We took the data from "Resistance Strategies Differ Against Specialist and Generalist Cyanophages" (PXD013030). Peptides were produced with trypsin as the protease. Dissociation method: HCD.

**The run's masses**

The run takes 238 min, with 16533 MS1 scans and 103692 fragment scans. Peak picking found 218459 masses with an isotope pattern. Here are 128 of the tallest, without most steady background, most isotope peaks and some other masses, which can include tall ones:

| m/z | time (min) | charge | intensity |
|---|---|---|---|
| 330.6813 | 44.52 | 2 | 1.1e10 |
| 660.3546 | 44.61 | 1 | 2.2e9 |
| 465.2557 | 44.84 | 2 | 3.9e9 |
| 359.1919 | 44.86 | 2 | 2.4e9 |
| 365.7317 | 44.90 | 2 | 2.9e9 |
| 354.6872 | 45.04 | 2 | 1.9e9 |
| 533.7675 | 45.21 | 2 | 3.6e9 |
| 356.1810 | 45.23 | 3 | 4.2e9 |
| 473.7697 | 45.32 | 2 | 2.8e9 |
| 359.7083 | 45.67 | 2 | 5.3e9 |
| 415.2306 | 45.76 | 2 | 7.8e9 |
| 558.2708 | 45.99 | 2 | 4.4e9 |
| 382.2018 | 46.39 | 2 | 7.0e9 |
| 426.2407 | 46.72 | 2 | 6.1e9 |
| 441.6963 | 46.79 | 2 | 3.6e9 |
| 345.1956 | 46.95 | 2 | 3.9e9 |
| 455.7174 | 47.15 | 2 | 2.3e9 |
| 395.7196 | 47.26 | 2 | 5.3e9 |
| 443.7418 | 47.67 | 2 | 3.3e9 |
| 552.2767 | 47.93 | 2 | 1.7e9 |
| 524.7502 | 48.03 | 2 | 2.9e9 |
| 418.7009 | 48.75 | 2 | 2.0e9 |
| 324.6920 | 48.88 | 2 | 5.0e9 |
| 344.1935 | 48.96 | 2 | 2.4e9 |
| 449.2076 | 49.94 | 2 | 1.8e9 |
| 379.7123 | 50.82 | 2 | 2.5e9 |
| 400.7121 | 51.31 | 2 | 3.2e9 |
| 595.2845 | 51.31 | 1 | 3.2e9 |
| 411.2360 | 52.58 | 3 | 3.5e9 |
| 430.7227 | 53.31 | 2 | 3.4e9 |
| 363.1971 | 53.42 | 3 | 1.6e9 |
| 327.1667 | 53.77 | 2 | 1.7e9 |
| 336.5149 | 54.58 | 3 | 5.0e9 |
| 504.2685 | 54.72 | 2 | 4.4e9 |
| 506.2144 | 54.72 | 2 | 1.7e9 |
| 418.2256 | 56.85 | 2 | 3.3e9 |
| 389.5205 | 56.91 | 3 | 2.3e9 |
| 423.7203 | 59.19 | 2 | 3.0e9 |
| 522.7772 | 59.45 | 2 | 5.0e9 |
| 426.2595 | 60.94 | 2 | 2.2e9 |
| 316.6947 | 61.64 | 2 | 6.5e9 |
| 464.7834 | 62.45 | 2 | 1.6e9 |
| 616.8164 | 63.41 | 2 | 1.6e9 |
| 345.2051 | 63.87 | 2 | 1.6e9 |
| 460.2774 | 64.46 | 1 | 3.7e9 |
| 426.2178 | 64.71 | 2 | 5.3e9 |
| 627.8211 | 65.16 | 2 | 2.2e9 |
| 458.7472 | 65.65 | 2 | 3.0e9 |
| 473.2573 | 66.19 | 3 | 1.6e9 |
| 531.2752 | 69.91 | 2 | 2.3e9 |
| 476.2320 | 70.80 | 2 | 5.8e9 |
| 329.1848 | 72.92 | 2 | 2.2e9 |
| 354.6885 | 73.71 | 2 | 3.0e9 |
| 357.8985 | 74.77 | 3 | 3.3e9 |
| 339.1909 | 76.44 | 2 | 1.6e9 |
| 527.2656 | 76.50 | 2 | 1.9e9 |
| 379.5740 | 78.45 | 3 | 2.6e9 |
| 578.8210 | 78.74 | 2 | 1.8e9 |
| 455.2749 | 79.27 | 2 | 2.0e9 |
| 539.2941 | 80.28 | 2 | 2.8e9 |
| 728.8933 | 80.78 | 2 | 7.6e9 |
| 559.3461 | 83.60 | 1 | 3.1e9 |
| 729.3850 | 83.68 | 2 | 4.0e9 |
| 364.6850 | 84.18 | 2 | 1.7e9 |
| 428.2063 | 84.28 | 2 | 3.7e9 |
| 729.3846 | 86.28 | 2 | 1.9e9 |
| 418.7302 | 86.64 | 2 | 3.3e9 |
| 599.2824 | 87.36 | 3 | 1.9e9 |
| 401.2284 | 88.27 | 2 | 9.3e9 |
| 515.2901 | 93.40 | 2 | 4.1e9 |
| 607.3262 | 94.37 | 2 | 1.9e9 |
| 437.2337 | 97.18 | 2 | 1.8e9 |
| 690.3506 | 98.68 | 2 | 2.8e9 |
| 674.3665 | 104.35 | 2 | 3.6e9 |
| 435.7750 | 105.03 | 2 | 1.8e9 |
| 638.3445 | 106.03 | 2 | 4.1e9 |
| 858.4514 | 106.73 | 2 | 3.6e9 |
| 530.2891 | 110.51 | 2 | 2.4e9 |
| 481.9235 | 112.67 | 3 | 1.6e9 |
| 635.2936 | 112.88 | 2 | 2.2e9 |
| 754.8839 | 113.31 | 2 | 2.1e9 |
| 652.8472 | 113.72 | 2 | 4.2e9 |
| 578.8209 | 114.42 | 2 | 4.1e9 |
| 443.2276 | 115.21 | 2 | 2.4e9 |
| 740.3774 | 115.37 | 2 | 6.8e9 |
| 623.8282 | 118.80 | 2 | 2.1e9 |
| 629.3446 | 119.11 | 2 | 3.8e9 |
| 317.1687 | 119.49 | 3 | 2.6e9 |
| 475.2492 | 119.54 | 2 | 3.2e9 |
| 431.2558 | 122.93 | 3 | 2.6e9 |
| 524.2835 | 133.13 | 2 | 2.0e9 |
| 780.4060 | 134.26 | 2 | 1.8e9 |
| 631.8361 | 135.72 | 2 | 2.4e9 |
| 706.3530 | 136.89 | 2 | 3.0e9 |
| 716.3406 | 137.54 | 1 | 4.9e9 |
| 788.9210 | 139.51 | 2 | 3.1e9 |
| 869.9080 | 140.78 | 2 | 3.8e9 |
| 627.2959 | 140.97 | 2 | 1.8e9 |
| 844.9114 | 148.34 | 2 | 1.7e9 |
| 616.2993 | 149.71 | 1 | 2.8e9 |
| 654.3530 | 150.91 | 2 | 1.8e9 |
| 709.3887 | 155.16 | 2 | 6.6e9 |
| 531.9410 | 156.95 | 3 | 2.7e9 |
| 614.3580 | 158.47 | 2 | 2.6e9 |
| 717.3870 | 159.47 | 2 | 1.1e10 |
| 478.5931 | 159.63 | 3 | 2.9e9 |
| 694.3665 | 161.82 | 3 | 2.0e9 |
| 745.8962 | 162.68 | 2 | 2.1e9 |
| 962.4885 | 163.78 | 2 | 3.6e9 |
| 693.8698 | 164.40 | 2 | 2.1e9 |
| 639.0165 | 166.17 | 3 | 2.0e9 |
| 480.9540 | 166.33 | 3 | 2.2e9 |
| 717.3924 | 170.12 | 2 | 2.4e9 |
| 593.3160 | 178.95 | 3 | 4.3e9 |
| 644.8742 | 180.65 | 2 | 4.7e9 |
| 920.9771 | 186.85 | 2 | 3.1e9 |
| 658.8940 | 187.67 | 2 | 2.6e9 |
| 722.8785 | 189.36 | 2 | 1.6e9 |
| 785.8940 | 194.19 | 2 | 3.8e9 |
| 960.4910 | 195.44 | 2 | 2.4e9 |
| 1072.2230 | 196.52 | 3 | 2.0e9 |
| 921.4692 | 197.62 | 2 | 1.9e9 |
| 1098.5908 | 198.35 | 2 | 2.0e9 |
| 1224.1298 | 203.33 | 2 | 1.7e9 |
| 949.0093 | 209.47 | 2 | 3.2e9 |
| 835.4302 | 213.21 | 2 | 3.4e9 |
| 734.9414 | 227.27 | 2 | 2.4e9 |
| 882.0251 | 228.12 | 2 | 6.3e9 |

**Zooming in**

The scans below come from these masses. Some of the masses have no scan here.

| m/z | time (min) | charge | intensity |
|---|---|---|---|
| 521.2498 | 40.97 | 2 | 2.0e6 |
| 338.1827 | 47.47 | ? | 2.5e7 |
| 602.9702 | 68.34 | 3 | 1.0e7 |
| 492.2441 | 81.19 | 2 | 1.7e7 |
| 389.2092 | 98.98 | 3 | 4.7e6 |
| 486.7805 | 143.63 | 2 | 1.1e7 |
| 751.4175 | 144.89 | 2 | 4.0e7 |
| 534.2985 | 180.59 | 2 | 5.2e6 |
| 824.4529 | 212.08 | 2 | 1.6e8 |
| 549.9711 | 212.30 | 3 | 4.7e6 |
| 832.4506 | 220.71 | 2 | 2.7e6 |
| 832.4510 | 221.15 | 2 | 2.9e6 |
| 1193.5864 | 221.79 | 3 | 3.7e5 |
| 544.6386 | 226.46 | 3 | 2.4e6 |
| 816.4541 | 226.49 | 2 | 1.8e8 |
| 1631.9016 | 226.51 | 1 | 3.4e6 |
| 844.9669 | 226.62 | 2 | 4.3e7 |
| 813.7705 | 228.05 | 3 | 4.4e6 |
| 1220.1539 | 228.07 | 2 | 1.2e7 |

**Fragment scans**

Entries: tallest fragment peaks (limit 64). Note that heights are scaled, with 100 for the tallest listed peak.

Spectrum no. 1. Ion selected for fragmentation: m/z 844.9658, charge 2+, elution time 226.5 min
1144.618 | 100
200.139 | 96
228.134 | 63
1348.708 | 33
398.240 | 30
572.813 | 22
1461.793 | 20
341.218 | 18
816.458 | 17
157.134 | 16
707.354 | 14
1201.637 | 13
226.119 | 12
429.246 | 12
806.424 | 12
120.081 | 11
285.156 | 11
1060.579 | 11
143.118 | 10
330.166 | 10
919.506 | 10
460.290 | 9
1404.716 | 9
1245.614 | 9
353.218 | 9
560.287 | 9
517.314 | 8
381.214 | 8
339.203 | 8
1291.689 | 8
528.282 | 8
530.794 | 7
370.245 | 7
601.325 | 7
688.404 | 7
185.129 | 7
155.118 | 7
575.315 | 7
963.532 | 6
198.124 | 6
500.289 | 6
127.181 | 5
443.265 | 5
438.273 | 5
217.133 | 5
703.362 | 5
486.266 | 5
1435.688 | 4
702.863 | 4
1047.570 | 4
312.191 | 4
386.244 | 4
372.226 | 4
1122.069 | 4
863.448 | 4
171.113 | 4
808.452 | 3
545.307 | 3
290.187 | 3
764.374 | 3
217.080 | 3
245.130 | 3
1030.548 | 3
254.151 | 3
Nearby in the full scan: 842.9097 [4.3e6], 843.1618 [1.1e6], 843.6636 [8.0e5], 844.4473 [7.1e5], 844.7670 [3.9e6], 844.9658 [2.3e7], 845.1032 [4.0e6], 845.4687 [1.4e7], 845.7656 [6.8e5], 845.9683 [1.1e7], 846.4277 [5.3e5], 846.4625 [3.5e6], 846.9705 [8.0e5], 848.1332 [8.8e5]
Assignments: y4 = 372.226, y5 = 429.246, y6 = 560.287, y7 = 707.354, y8 = 806.424, y9 = 919.506, y10 = 1047.570, y11 = 1144.618, y11^2 = 572.813, y12 = 1291.689, y13 = 1348.708, y14 = 1461.793, b2 = 228.134, b3 = 341.218, b4 = 398.240, b5 = 545.307, y10-NH3 = 1030.548, a2 = 200.139, a4 = 370.245, a5 = 517.314, int LG-CO = 143.118, int LG = 171.113, int PQ-CO = 198.124, int FP-CO = 217.133, int PQ = 226.119, int FP = 245.130, int PQI = 339.203, int PQIV = 438.273, immonium F = 120.081
Peptide call: (cam)-GILGFPQIVFMGGPAK
Chance of being right: 0.70
Next best: nothing close

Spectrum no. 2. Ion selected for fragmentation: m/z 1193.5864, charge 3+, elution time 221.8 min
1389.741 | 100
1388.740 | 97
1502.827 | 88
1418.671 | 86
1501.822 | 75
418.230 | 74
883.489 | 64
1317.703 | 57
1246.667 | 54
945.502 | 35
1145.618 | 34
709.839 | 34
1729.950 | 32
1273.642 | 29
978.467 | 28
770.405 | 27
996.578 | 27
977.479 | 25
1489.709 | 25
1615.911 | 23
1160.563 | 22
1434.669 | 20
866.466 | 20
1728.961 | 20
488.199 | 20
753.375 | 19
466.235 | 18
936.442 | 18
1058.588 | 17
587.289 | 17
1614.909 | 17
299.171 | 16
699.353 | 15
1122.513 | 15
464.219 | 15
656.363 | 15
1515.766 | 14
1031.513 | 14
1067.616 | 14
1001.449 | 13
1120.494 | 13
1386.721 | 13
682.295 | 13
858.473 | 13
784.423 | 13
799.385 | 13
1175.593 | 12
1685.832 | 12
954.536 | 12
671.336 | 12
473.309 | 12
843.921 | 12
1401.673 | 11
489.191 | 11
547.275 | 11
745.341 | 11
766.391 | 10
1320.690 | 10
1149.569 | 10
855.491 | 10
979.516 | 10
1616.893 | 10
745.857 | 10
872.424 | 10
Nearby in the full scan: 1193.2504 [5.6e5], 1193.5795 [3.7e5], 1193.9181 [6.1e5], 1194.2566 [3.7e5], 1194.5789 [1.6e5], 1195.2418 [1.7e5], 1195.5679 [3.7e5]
Assignments: -
Peptide call: no reliable match

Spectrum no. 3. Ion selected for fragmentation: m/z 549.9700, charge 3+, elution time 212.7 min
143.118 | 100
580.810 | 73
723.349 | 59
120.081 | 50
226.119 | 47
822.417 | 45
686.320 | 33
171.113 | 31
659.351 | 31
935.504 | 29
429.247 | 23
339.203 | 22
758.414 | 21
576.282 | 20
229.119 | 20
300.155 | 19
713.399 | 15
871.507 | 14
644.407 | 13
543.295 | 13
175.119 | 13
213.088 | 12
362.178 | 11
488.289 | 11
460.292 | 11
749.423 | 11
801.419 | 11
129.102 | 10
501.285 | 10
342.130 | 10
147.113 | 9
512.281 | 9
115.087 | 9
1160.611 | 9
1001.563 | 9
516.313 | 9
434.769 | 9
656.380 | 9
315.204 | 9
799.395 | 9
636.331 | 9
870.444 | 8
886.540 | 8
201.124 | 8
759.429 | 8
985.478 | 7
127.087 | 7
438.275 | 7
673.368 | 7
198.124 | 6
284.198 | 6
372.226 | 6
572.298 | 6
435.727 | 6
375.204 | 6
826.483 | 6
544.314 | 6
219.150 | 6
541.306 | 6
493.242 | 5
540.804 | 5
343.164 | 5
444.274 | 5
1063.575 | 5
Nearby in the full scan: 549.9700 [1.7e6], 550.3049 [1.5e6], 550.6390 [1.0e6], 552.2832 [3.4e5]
Assignments: y1 = 147.113, y3 = 315.204, y4 = 372.226, y5 = 429.247, y6 = 576.282, y7 = 723.349, y7^2 = 362.178, y8 = 822.417, y9 = 935.504, y10 = 1063.575, y11 = 1160.611, y11^2 = 580.810, b2 = 171.113, b3 = 284.198, b5 = 488.289, b7 = 713.399, b8 = 826.483, y1-H2O = 129.102, y2-NH3 = 201.124, y6-CH4SO = 512.281, y7-CH4SO = 659.351, y9-CH4SO = 871.507, y11-NH3^2 = 572.298, a2 = 143.118, a5 = 460.292, int PQ-CO = 198.124, int PQ = 226.119, int PQI = 339.203, int PQIV = 438.275, immonium F = 120.081
Peptide call: GILGFPQIVFM(ox)GGPAK
Chance of being right: 0.99
Next best: nothing close

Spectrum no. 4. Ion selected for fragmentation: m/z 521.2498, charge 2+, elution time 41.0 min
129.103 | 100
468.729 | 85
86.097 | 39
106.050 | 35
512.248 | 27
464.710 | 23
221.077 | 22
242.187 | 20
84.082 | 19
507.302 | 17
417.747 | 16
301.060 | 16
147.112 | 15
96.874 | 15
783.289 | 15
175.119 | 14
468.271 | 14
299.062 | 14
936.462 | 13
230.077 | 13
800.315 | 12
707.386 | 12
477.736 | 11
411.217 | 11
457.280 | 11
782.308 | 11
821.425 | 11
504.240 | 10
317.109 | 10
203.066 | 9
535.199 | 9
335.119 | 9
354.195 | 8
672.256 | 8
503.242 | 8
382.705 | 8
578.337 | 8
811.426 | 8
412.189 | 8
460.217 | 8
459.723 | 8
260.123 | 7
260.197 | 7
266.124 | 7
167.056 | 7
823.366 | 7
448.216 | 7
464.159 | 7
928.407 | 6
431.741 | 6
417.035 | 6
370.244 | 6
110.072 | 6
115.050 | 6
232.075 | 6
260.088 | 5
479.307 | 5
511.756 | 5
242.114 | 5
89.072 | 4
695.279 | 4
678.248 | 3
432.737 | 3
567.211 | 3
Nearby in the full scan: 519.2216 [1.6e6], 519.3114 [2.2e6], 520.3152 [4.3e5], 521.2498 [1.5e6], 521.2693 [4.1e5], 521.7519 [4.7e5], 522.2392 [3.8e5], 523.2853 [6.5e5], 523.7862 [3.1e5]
Assignments: y1 = 106.050, y2 = 221.077, y4 = 335.119, y5 = 464.159, y6 = 535.199, y7 = 672.256, y8 = 800.315, y9 = 928.407, y9^2 = 464.710, b2 = 242.187, b3 = 370.244, b4 = 507.302, b5 = 578.337, b6 = 707.386, b6^2 = 354.195, b7^2 = 382.705, b8 = 821.425, b8^2 = 411.217, b9 = 936.462, b9^2 = 468.729, y2-H2O = 203.066, y3-H2O = 260.088, y4-H2O = 317.109, y8-H2O = 782.308, y8-NH3 = 783.289, b9-H2O^2 = 459.723, b9-NH3^2 = 460.217, a4 = 479.307, precursor-H2O^2 = 512.248, int GG = 115.050, int GGD = 230.077, int QH = 266.124, immonium K-NH3 = 84.082, immonium L/I = 86.097, immonium H = 110.072
Peptide call: LKQHAEGGDS
Chance of being right: 0.99
Next best: nothing close

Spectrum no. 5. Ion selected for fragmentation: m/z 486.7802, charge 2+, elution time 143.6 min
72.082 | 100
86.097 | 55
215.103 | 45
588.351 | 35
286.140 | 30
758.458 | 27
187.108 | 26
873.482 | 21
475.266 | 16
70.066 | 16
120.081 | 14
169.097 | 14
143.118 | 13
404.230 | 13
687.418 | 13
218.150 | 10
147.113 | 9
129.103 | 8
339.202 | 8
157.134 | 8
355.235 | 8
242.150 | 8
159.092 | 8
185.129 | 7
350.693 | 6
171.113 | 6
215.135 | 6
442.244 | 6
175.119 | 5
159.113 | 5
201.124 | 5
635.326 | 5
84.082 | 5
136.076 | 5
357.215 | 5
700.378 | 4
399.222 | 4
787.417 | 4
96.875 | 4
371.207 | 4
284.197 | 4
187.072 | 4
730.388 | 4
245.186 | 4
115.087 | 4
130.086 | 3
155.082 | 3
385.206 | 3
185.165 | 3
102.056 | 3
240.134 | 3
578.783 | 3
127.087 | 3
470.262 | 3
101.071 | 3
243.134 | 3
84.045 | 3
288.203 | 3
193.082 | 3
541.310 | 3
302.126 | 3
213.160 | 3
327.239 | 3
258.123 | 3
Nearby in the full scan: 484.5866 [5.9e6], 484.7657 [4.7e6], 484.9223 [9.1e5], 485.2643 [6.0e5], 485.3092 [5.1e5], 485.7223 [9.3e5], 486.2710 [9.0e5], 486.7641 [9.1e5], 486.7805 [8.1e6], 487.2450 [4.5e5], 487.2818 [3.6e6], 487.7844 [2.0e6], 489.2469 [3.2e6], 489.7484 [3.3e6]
Assignments: y1 = 147.113, y2 = 218.150, y3 = 404.230, y4 = 475.266, y5 = 588.351, y6 = 687.418, y7 = 758.458, y8 = 873.482, b2 = 215.103, b3 = 286.140, b4 = 385.206, y1-H2O = 129.103, y1-NH3 = 130.086, y2-NH3 = 201.124, a2 = 187.108, a4 = 357.215, int AV-CO = 143.118, int LA-CO = 157.134, int AV = 171.113, int LA = 185.129, int VL-CO = 185.165, int DA = 187.072, int VL = 213.160, int AW = 258.123, int AVL = 284.197, int AVLA = 355.235, int LAW = 371.207, int DAVL = 399.222, int LAWA = 442.244, immonium V = 72.082, immonium K-NH3 = 84.082, immonium L/I = 86.097, immonium W = 159.092
Peptide call: VDAVLAWAK
Chance of being right: 0.99
Next best: nothing close

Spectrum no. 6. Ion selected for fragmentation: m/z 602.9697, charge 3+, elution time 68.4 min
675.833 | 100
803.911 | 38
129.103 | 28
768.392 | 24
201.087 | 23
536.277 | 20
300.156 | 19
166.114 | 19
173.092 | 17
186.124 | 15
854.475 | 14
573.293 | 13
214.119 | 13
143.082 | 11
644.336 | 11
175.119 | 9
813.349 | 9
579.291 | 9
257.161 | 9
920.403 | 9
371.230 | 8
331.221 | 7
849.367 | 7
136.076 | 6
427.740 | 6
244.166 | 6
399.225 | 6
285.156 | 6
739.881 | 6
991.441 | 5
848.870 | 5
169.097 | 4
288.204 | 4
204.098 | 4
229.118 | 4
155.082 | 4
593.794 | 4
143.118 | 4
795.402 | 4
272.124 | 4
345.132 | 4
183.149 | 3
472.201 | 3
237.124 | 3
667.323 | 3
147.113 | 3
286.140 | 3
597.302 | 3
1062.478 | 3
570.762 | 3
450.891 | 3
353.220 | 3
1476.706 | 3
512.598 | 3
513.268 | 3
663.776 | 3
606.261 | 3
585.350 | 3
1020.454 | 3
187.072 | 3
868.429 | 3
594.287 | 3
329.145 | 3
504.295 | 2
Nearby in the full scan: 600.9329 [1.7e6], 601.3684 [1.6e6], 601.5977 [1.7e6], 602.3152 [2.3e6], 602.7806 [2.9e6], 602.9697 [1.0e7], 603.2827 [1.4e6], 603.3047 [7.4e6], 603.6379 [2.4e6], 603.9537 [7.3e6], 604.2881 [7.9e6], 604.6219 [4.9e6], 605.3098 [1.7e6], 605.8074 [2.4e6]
Assignments: y1 = 175.119, y2 = 331.221, y2^2 = 166.114, y9^2 = 570.762, y11^2 = 675.833, y12^2 = 739.881, y13^2 = 768.392, y13^3 = 512.598, y14^2 = 803.911, y14^3 = 536.277, y15^2 = 868.429, y15^3 = 579.291, b2 = 201.087, b3 = 272.124, b4 = 329.145, y11-NH3^2 = 667.323, y14-NH3^2 = 795.402, a2 = 173.092, int GK = 186.124, int AGK = 257.161, immonium Y = 136.076
Peptide call: AEAGKPLQVYSGC(cam)DRR
Chance of being right: 0.99
Next best: nothing close

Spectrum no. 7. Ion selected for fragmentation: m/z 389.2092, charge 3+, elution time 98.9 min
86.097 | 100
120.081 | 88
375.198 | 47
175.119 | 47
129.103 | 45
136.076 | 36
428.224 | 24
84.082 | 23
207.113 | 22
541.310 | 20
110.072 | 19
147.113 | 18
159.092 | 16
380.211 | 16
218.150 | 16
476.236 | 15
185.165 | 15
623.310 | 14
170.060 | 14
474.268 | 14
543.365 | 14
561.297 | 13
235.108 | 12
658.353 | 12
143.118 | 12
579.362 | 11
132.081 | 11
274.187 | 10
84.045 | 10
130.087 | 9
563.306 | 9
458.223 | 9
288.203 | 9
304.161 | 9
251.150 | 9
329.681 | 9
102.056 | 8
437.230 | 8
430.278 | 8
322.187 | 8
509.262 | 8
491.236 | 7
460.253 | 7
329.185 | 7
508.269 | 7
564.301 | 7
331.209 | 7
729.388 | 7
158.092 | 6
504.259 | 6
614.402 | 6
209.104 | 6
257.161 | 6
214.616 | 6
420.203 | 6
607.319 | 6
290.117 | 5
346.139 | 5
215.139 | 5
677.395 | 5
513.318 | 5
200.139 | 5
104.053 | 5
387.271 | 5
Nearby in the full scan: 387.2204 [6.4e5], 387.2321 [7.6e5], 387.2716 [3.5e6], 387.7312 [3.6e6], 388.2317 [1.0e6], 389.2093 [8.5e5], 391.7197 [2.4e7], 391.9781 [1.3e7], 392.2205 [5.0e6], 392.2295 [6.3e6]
Assignments: y1 = 175.119, y2 = 304.161, y3 = 375.198, y4 = 474.268, y5 = 561.297, y6 = 658.353, y6^2 = 329.681, y7 = 729.388, b3 = 437.230, b4 = 508.269, y1-NH3 = 158.092, int LHA = 322.187, immonium E-H2O = 84.045, immonium L/I = 86.097, immonium E = 102.056, immonium H = 110.072, immonium W = 159.092
Peptide call: WLHAPSVAER
Chance of being right: 0.99
Next best: nothing close

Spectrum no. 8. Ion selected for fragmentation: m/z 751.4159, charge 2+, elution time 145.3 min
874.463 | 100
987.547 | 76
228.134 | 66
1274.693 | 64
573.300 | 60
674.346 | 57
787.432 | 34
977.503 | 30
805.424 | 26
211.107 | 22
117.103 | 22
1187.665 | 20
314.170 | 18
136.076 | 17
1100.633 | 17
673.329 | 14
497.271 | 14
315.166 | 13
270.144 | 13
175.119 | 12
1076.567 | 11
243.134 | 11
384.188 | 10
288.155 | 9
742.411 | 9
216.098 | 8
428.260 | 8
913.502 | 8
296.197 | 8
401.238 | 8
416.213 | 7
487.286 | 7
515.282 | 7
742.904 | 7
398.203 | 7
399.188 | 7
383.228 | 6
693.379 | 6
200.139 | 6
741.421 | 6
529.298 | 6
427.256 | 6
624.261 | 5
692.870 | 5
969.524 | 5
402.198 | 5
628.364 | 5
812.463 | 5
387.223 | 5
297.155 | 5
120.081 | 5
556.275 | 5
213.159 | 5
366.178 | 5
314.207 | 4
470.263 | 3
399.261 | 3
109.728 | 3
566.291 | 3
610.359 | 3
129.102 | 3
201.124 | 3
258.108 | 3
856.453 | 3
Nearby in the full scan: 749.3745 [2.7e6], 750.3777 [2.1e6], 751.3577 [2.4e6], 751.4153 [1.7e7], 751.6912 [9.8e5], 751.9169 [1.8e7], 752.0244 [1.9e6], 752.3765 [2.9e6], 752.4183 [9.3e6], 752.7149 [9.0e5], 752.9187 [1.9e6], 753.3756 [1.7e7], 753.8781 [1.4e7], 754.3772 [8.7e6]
Assignments: y1 = 175.119, y5 = 573.300, y6 = 674.346, y7 = 787.432, y8 = 874.463, y9 = 987.547, y10 = 1100.633, y11 = 1187.665, y12 = 1274.693, b2 = 228.134, b3 = 315.166, b4 = 402.198, b5 = 515.282, b6 = 628.364, y5-NH3 = 556.275, y8-H2O = 856.453, y13-H2O^2 = 692.870, b2-NH3 = 211.107, b3-H2O = 297.155, b4-H2O = 384.188, b5-H2O = 497.271, b6-H2O = 610.359, a2 = 200.139, a5 = 487.286, precursor-H2O^2 = 742.411, precursor-NH3^2 = 742.904, int SL = 201.124, int QS = 216.098, int TPA = 270.144, int SSL = 288.155, int SLL-H2O = 296.197, int SLL = 314.207, int LTPA = 383.228, int PATE = 399.188, int SSLL = 401.238, int QSSL = 416.213
Peptide call: VQSSLLSLTPATER
Chance of being right: 0.99
Next best: nothing close

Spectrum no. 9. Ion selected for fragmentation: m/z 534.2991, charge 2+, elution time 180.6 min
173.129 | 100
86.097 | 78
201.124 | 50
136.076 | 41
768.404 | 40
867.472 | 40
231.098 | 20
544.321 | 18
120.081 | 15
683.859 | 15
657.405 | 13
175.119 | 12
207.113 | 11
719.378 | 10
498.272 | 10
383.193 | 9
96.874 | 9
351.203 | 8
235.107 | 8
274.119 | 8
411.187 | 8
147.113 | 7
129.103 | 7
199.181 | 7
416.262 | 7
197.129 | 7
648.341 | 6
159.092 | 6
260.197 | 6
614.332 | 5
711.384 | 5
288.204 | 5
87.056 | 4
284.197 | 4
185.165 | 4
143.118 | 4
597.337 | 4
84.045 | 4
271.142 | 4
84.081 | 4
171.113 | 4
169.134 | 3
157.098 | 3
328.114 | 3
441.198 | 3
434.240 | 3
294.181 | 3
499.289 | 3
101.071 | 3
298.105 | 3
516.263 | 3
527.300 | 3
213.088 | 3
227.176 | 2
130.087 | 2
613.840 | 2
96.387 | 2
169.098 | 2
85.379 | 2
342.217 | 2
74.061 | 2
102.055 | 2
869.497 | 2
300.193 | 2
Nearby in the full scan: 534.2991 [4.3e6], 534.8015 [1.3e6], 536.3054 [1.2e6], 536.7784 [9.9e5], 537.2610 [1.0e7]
Assignments: y1 = 175.119, y2 = 288.204, y3 = 416.262, y4 = 544.321, y5 = 657.405, b3 = 298.105, b4 = 411.187, a1 = 84.045, a4 = 383.193, immonium L/I = 86.097, immonium Q = 101.071
Peptide call: (pyro)-QADLLQQLR
Chance of being right: 0.65
Next best: nothing close

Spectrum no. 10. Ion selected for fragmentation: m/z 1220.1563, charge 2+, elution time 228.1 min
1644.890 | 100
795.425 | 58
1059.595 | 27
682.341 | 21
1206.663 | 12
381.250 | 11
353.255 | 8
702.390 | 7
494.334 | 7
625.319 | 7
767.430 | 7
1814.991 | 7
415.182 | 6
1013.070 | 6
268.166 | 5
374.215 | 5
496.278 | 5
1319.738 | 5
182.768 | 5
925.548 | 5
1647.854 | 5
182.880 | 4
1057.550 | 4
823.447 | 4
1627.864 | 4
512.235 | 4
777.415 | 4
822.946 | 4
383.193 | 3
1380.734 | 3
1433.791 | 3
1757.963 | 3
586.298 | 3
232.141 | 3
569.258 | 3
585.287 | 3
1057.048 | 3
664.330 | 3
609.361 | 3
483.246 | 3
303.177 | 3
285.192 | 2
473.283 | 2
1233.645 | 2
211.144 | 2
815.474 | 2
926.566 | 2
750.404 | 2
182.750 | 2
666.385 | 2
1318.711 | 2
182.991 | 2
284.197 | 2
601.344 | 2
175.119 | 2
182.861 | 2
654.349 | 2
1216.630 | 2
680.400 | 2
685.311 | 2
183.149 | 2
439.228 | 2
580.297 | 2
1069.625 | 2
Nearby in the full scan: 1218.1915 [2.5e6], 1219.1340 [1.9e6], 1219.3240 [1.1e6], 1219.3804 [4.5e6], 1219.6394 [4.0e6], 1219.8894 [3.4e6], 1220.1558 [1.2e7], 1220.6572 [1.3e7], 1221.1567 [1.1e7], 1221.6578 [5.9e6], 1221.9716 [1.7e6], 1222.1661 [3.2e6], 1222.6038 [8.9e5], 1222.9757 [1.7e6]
Assignments: y1 = 175.119, y2 = 232.141, y3 = 303.177, y4 = 374.215, y5 = 473.283, y6 = 601.344, y7 = 702.390, y8 = 815.474, y10 = 1059.595, y11 = 1206.663, y12 = 1319.738, y13 = 1433.791, y15 = 1644.890, y15^2 = 822.946, y16 = 1757.963, y17 = 1814.991, y19^2 = 1013.070, b4 = 415.182, b5 = 512.235, b6 = 625.319, b7 = 682.341, b8 = 795.425, b12 = 1233.645, y15-NH3 = 1627.864, b7-H2O = 664.330, b8-H2O = 777.415, b12-NH3 = 1216.630, a7 = 654.349, a8 = 767.430, int PL-CO = 183.149, int PL = 211.144, int PLG = 268.166, int LGI = 284.197, int PLGI = 381.250, int DPLG = 383.193, int IPNN = 439.228, int PNNLF = 586.298, y15^2 M+1 = 823.447
Peptide call: IGEDPLGIPNNLFPFITQVAAGR
Chance of being right: 0.99
Next best: nothing close

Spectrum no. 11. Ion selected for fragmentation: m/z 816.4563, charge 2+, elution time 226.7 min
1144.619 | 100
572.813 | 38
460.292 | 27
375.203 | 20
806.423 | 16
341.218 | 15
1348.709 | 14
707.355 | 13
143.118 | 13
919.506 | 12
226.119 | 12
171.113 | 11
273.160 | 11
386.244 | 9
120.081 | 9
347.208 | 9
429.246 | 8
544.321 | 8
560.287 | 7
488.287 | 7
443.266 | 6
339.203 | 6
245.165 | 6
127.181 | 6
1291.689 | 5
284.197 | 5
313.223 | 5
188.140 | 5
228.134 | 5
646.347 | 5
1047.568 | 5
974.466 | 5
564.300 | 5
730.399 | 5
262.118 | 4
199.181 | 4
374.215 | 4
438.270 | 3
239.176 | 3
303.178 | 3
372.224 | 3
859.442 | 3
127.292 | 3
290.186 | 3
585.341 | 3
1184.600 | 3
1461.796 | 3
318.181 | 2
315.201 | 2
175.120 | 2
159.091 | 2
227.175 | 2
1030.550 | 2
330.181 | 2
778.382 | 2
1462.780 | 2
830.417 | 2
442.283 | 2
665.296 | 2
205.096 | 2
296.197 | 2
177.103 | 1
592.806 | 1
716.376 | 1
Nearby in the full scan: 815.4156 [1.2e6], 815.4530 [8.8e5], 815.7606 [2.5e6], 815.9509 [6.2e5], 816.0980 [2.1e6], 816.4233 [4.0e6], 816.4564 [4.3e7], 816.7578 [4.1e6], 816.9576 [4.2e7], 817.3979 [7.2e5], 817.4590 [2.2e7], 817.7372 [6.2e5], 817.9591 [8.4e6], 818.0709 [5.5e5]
Compared with scan 3, this peptide measures about 15.99 Da lighter. Recurring here: scan 3's b2, b3, b5, y3, y4 and y5. Moved by the same mass: scan 3's y6 to 560.287, y7 to 707.355, y8 to 806.423, y9 to 919.506, y10 to 1047.568.
Assignments: y3 = 315.201, y4 = 372.224, y5 = 429.246, y6 = 560.287, y7 = 707.355, y8 = 806.423, y9 = 919.506, y10 = 1047.568, y11 = 1144.619, y11^2 = 572.813, y12 = 1291.689, y12^2 = 646.347, y13 = 1348.709, y14 = 1461.796, b2 = 171.113, b3 = 284.197, b4 = 341.218, b5 = 488.287, b6 = 585.341, y11-NH3^2 = 564.300, a2 = 143.118, a4 = 313.223, a5 = 460.292, int GF-CO = 177.103, int GF = 205.096, int PQ = 226.119, int LGF = 318.181, int PQI = 339.203, int PQIV = 438.270, int PQIVFM = 716.376, immonium F = 120.081
Peptide call: GILGFPQIVFMGGPAK
Chance of being right: 0.99
Next best: nothing close
Probable co-eluting peptide: LINYC(cam)LIVGGTGPLDEWGIAGAR [z=3] - y1 = 175.120, b2 = 227.175, y3 = 303.178, y4 = 374.215, y6 = 544.321, y7 = 730.399, y8 = 859.442, y9 = 974.466, y11 = 1184.600

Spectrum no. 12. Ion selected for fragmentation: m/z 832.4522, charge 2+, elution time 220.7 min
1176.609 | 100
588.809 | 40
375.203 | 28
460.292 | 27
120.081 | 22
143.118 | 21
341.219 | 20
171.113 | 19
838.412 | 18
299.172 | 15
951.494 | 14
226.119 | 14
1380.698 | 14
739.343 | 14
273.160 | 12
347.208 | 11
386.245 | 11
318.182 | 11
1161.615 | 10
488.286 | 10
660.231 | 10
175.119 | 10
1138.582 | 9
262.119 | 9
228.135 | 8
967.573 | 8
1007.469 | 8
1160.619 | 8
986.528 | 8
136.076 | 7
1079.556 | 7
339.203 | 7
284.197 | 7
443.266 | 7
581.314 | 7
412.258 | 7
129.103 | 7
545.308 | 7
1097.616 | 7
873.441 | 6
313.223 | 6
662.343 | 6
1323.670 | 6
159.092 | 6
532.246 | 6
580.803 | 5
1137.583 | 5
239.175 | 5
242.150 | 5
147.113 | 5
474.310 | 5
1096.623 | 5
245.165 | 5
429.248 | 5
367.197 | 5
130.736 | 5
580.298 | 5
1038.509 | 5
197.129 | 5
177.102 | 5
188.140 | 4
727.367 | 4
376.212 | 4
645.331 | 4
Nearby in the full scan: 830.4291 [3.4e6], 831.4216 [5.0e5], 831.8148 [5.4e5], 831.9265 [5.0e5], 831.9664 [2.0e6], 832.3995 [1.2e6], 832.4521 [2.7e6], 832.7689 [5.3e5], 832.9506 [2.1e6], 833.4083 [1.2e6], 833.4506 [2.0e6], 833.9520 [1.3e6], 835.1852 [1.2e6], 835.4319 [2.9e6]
Against scan 11, this peptide measures about 31.99 Da heavier. Recurring here: that scan's b2, b3, b4, b5 and y5. Moved by the same mass: scan 11's y7 to 739.343, y8 to 838.412, y9 to 951.494, y10 to 1079.556, y11 to 1176.609.
Assignments: y1 = 147.113, y5 = 429.248, y7 = 739.343, y8 = 838.412, y9 = 951.494, y10 = 1079.556, y11 = 1176.609, y11^2 = 588.809, y12 = 1323.670, y12^2 = 662.343, y13 = 1380.698, b2 = 171.113, b3 = 284.197, b4 = 341.219, b5 = 488.286, y1-H2O = 129.103, y11-NH3^2 = 580.298, a2 = 143.118, a4 = 313.223, a5 = 460.292, int PQ = 226.119, int QI = 242.150, int LGF = 318.182, int PQI = 339.203, immonium F = 120.081, y11-NH3^2 M+1 = 580.803
Peptide call: GILGFPQIVFM(diox)GGPAK
Chance of being right: 0.90
Next best: nothing close

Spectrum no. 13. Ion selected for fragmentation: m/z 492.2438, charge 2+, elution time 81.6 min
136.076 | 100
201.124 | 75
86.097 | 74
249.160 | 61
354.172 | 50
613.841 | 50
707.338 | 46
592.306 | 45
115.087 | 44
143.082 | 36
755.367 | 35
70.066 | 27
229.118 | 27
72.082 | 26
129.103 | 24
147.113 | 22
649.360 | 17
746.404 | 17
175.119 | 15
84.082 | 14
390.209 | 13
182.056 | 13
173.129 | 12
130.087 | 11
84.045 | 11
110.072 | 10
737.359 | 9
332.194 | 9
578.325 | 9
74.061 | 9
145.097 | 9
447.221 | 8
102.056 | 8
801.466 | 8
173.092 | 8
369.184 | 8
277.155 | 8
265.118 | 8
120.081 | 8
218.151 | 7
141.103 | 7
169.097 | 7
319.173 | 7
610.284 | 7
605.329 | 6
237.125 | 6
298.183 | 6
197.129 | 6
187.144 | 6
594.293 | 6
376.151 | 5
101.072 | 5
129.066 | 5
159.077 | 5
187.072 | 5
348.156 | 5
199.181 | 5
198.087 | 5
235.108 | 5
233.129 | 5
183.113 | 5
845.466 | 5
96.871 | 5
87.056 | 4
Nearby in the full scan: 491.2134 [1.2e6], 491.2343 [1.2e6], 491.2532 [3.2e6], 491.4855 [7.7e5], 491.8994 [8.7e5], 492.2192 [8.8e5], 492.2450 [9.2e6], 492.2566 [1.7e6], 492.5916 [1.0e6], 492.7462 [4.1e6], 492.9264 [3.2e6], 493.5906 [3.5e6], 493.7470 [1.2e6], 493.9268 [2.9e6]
Assignments: y1 = 175.119, y3 = 319.173, y4 = 390.209, y6 = 592.306, y7 = 755.367, b2 = 229.118, y5-H2O^2 = 237.125, y7-H2O = 737.359, y7-H2O^2 = 369.184, a2 = 201.124, immonium T = 74.061, immonium L/I = 86.097, immonium Y = 136.076
Peptide call: DLYTTASGR
Chance of being right: 0.99
Next best: nothing close

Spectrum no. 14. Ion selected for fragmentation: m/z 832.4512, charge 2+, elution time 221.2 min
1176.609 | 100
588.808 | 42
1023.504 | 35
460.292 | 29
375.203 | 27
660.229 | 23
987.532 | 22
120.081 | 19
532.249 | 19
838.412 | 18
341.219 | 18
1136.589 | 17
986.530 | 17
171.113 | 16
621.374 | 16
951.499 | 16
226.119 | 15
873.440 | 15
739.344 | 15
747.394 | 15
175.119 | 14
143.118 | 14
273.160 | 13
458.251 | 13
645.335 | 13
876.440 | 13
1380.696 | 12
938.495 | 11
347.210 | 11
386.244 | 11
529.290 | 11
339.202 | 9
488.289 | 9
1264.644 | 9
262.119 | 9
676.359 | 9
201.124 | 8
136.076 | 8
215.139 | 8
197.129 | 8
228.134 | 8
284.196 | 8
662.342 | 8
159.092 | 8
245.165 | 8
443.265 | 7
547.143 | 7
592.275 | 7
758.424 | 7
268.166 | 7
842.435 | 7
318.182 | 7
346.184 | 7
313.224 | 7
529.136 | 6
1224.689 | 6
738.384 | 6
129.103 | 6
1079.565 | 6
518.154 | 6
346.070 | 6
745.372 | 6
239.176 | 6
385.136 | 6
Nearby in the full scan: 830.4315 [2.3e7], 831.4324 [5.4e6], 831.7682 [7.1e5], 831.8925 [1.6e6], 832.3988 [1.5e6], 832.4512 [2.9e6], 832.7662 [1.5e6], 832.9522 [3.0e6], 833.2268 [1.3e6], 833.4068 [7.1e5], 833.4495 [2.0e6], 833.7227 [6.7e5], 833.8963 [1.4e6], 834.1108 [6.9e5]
The same precursor as scan 12 and at about the same time. The peaks in common include scan 12's y7, y8, y9, y10, y11, y11^2, y12^2 and y13.
Assignments: y6 = 592.275, y7 = 739.344, y8 = 838.412, y9 = 951.499, y10 = 1079.565, y11 = 1176.609, y11^2 = 588.808, y12^2 = 662.342, y13 = 1380.696, y14^2 = 747.394, b2 = 171.113, b3 = 284.196, b4 = 341.219, b5 = 488.289, y1-H2O = 129.103, y2-NH3 = 201.124, a2 = 143.118, a4 = 313.224, a5 = 460.292, int GPA = 226.119, int LGF = 318.182, int PQI = 339.202, immonium F = 120.081
Peptide call: GILGFPQIVFM(diox)GGPAK
Chance of being right: 0.85
Next best: nothing close

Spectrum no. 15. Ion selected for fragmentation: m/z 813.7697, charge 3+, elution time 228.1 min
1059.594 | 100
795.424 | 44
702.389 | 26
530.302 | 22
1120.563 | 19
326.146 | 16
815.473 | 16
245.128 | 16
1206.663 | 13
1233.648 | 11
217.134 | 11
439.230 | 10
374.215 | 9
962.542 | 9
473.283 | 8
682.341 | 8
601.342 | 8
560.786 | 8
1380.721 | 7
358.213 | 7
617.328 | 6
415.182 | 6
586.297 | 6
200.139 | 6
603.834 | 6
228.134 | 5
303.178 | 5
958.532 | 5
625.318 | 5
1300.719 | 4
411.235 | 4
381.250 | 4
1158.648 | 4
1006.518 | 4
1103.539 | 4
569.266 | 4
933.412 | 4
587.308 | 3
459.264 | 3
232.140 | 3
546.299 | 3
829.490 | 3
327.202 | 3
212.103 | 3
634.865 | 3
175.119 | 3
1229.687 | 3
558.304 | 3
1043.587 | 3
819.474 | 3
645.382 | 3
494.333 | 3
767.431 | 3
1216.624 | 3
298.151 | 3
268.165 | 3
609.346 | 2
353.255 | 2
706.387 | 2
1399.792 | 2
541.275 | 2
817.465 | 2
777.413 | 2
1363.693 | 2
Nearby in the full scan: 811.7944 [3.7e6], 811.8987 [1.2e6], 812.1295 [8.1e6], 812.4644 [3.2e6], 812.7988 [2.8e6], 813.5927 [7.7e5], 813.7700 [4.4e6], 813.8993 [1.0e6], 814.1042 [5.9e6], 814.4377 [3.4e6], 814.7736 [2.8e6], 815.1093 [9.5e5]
The same neutral mass as scan 10, in a different charge state and at about the same time. Recurring here: that scan's y3, y4, y5, y6, y7, y8, y10 and y11.
Assignments: y1 = 175.119, y2 = 232.140, y3 = 303.178, y4 = 374.215, y5 = 473.283, y6 = 601.342, y7 = 702.389, y8 = 815.473, y9 = 962.542, y10 = 1059.594, y10^2 = 530.302, y11 = 1206.663, y11^2 = 603.834, b4 = 415.182, b6 = 625.318, b7 = 682.341, b8 = 795.424, b10 = 1006.518, b11 = 1120.563, b12 = 1233.648, b13 = 1380.721, b8-H2O = 777.413, b11-NH3 = 1103.539, b12-NH3 = 1216.624, b13-NH3 = 1363.693, a8 = 767.431, int NL-CO = 200.139, int PN = 212.103, int FP-CO = 217.134, int NL = 228.134, int FP = 245.128, int PLG = 268.165, int PNN = 326.146, int LFP = 358.213, int PLGI = 381.250, int IPNN = 439.230, int PFIT = 459.264, int PNNLF = 586.297
Peptide call: IGEDPLGIPNNLFPFITQVAAGR
Chance of being right: 0.90
Next best: nothing close

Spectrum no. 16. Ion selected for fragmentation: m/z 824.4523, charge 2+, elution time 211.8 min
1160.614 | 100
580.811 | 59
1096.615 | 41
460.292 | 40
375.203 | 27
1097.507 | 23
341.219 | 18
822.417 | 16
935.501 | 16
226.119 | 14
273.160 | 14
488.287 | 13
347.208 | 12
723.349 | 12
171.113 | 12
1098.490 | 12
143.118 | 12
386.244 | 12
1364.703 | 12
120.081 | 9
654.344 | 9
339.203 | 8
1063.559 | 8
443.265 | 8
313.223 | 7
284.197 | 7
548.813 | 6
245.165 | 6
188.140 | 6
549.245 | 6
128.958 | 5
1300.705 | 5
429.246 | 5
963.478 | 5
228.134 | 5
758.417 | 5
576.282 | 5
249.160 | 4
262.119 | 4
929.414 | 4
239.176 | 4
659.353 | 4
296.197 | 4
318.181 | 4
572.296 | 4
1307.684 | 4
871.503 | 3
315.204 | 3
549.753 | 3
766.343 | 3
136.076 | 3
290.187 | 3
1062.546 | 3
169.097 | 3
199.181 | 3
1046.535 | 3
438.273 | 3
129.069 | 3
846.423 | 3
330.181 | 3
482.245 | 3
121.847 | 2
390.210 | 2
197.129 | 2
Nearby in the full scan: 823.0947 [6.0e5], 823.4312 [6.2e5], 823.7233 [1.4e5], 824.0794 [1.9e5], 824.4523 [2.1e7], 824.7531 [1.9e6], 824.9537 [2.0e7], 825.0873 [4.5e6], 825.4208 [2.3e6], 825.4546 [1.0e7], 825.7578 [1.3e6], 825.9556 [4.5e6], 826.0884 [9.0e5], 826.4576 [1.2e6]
Same neutral mass as scan 3, in a different charge state. Recurring here: that scan's y5, y6, y7, y8, y9, y10, y11 and y11^2.
Assignments: y3 = 315.204, y5 = 429.246, y6 = 576.282, y7 = 723.349, y8 = 822.417, y9 = 935.501, y10 = 1063.559, y11 = 1160.614, y11^2 = 580.811, y12 = 1307.684, y12^2 = 654.344, y13 = 1364.703, b2 = 171.113, b3 = 284.197, b4 = 341.219, b5 = 488.287, y7-CH4SO = 659.353, y8-CH4SO = 758.417, y9-CH4SO = 871.503, y10-NH3 = 1046.535, y11-CH4SO = 1096.615, y11-CH4SO^2 = 548.813, y11-NH3^2 = 572.296, y13-CH4SO = 1300.705, a2 = 143.118, a4 = 313.223, a5 = 460.292, int PA = 169.097, int PQ = 226.119, int LGF = 318.181, int PQI = 339.203, int PQIV = 438.273, immonium F = 120.081
Peptide call: GILGFPQIVFM(ox)GGPAK
Chance of being right: 0.99
Next best: nothing close
Probable co-eluting peptide: YLGETVTQAVITVPAYFNDSQR [z=3] - y3 = 390.210, y6 = 766.343, y7 = 929.414, b9 = 963.478, b10 = 1062.546, y9 = 1097.507

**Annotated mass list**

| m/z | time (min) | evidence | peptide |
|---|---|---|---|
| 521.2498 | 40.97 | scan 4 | LKQHAEGGDS |
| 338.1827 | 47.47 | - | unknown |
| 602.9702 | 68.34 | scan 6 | AEAGKPLQVYSGC(cam)DRR |
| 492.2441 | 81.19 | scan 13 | DLYTTASGR |
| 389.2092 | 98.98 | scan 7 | WLHAPSVAER |
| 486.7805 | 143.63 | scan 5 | VDAVLAWAK |
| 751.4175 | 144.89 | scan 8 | VQSSLLSLTPATER |
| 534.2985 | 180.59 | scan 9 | (pyro)-QADLLQQLR (uncertain) |
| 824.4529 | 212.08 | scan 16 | GILGFPQIVFM(ox)GGPAK |
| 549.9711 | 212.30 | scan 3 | GILGFPQIVFM(ox)GGPAK |
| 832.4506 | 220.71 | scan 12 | GILGFPQIVFM(diox)GGPAK |
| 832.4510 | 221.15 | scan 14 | GILGFPQIVFM(diox)GGPAK |
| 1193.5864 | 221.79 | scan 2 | unknown |
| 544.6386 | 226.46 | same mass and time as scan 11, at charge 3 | GILGFPQIVFMGGPAK |
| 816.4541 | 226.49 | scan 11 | GILGFPQIVFMGGPAK |
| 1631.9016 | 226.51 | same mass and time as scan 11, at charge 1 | GILGFPQIVFMGGPAK |
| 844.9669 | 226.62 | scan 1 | (cam)-GILGFPQIVFMGGPAK (uncertain) |
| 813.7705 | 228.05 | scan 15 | IGEDPLGIPNNLFPFITQVAAGR |
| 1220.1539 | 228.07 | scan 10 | IGEDPLGIPNNLFPFITQVAAGR |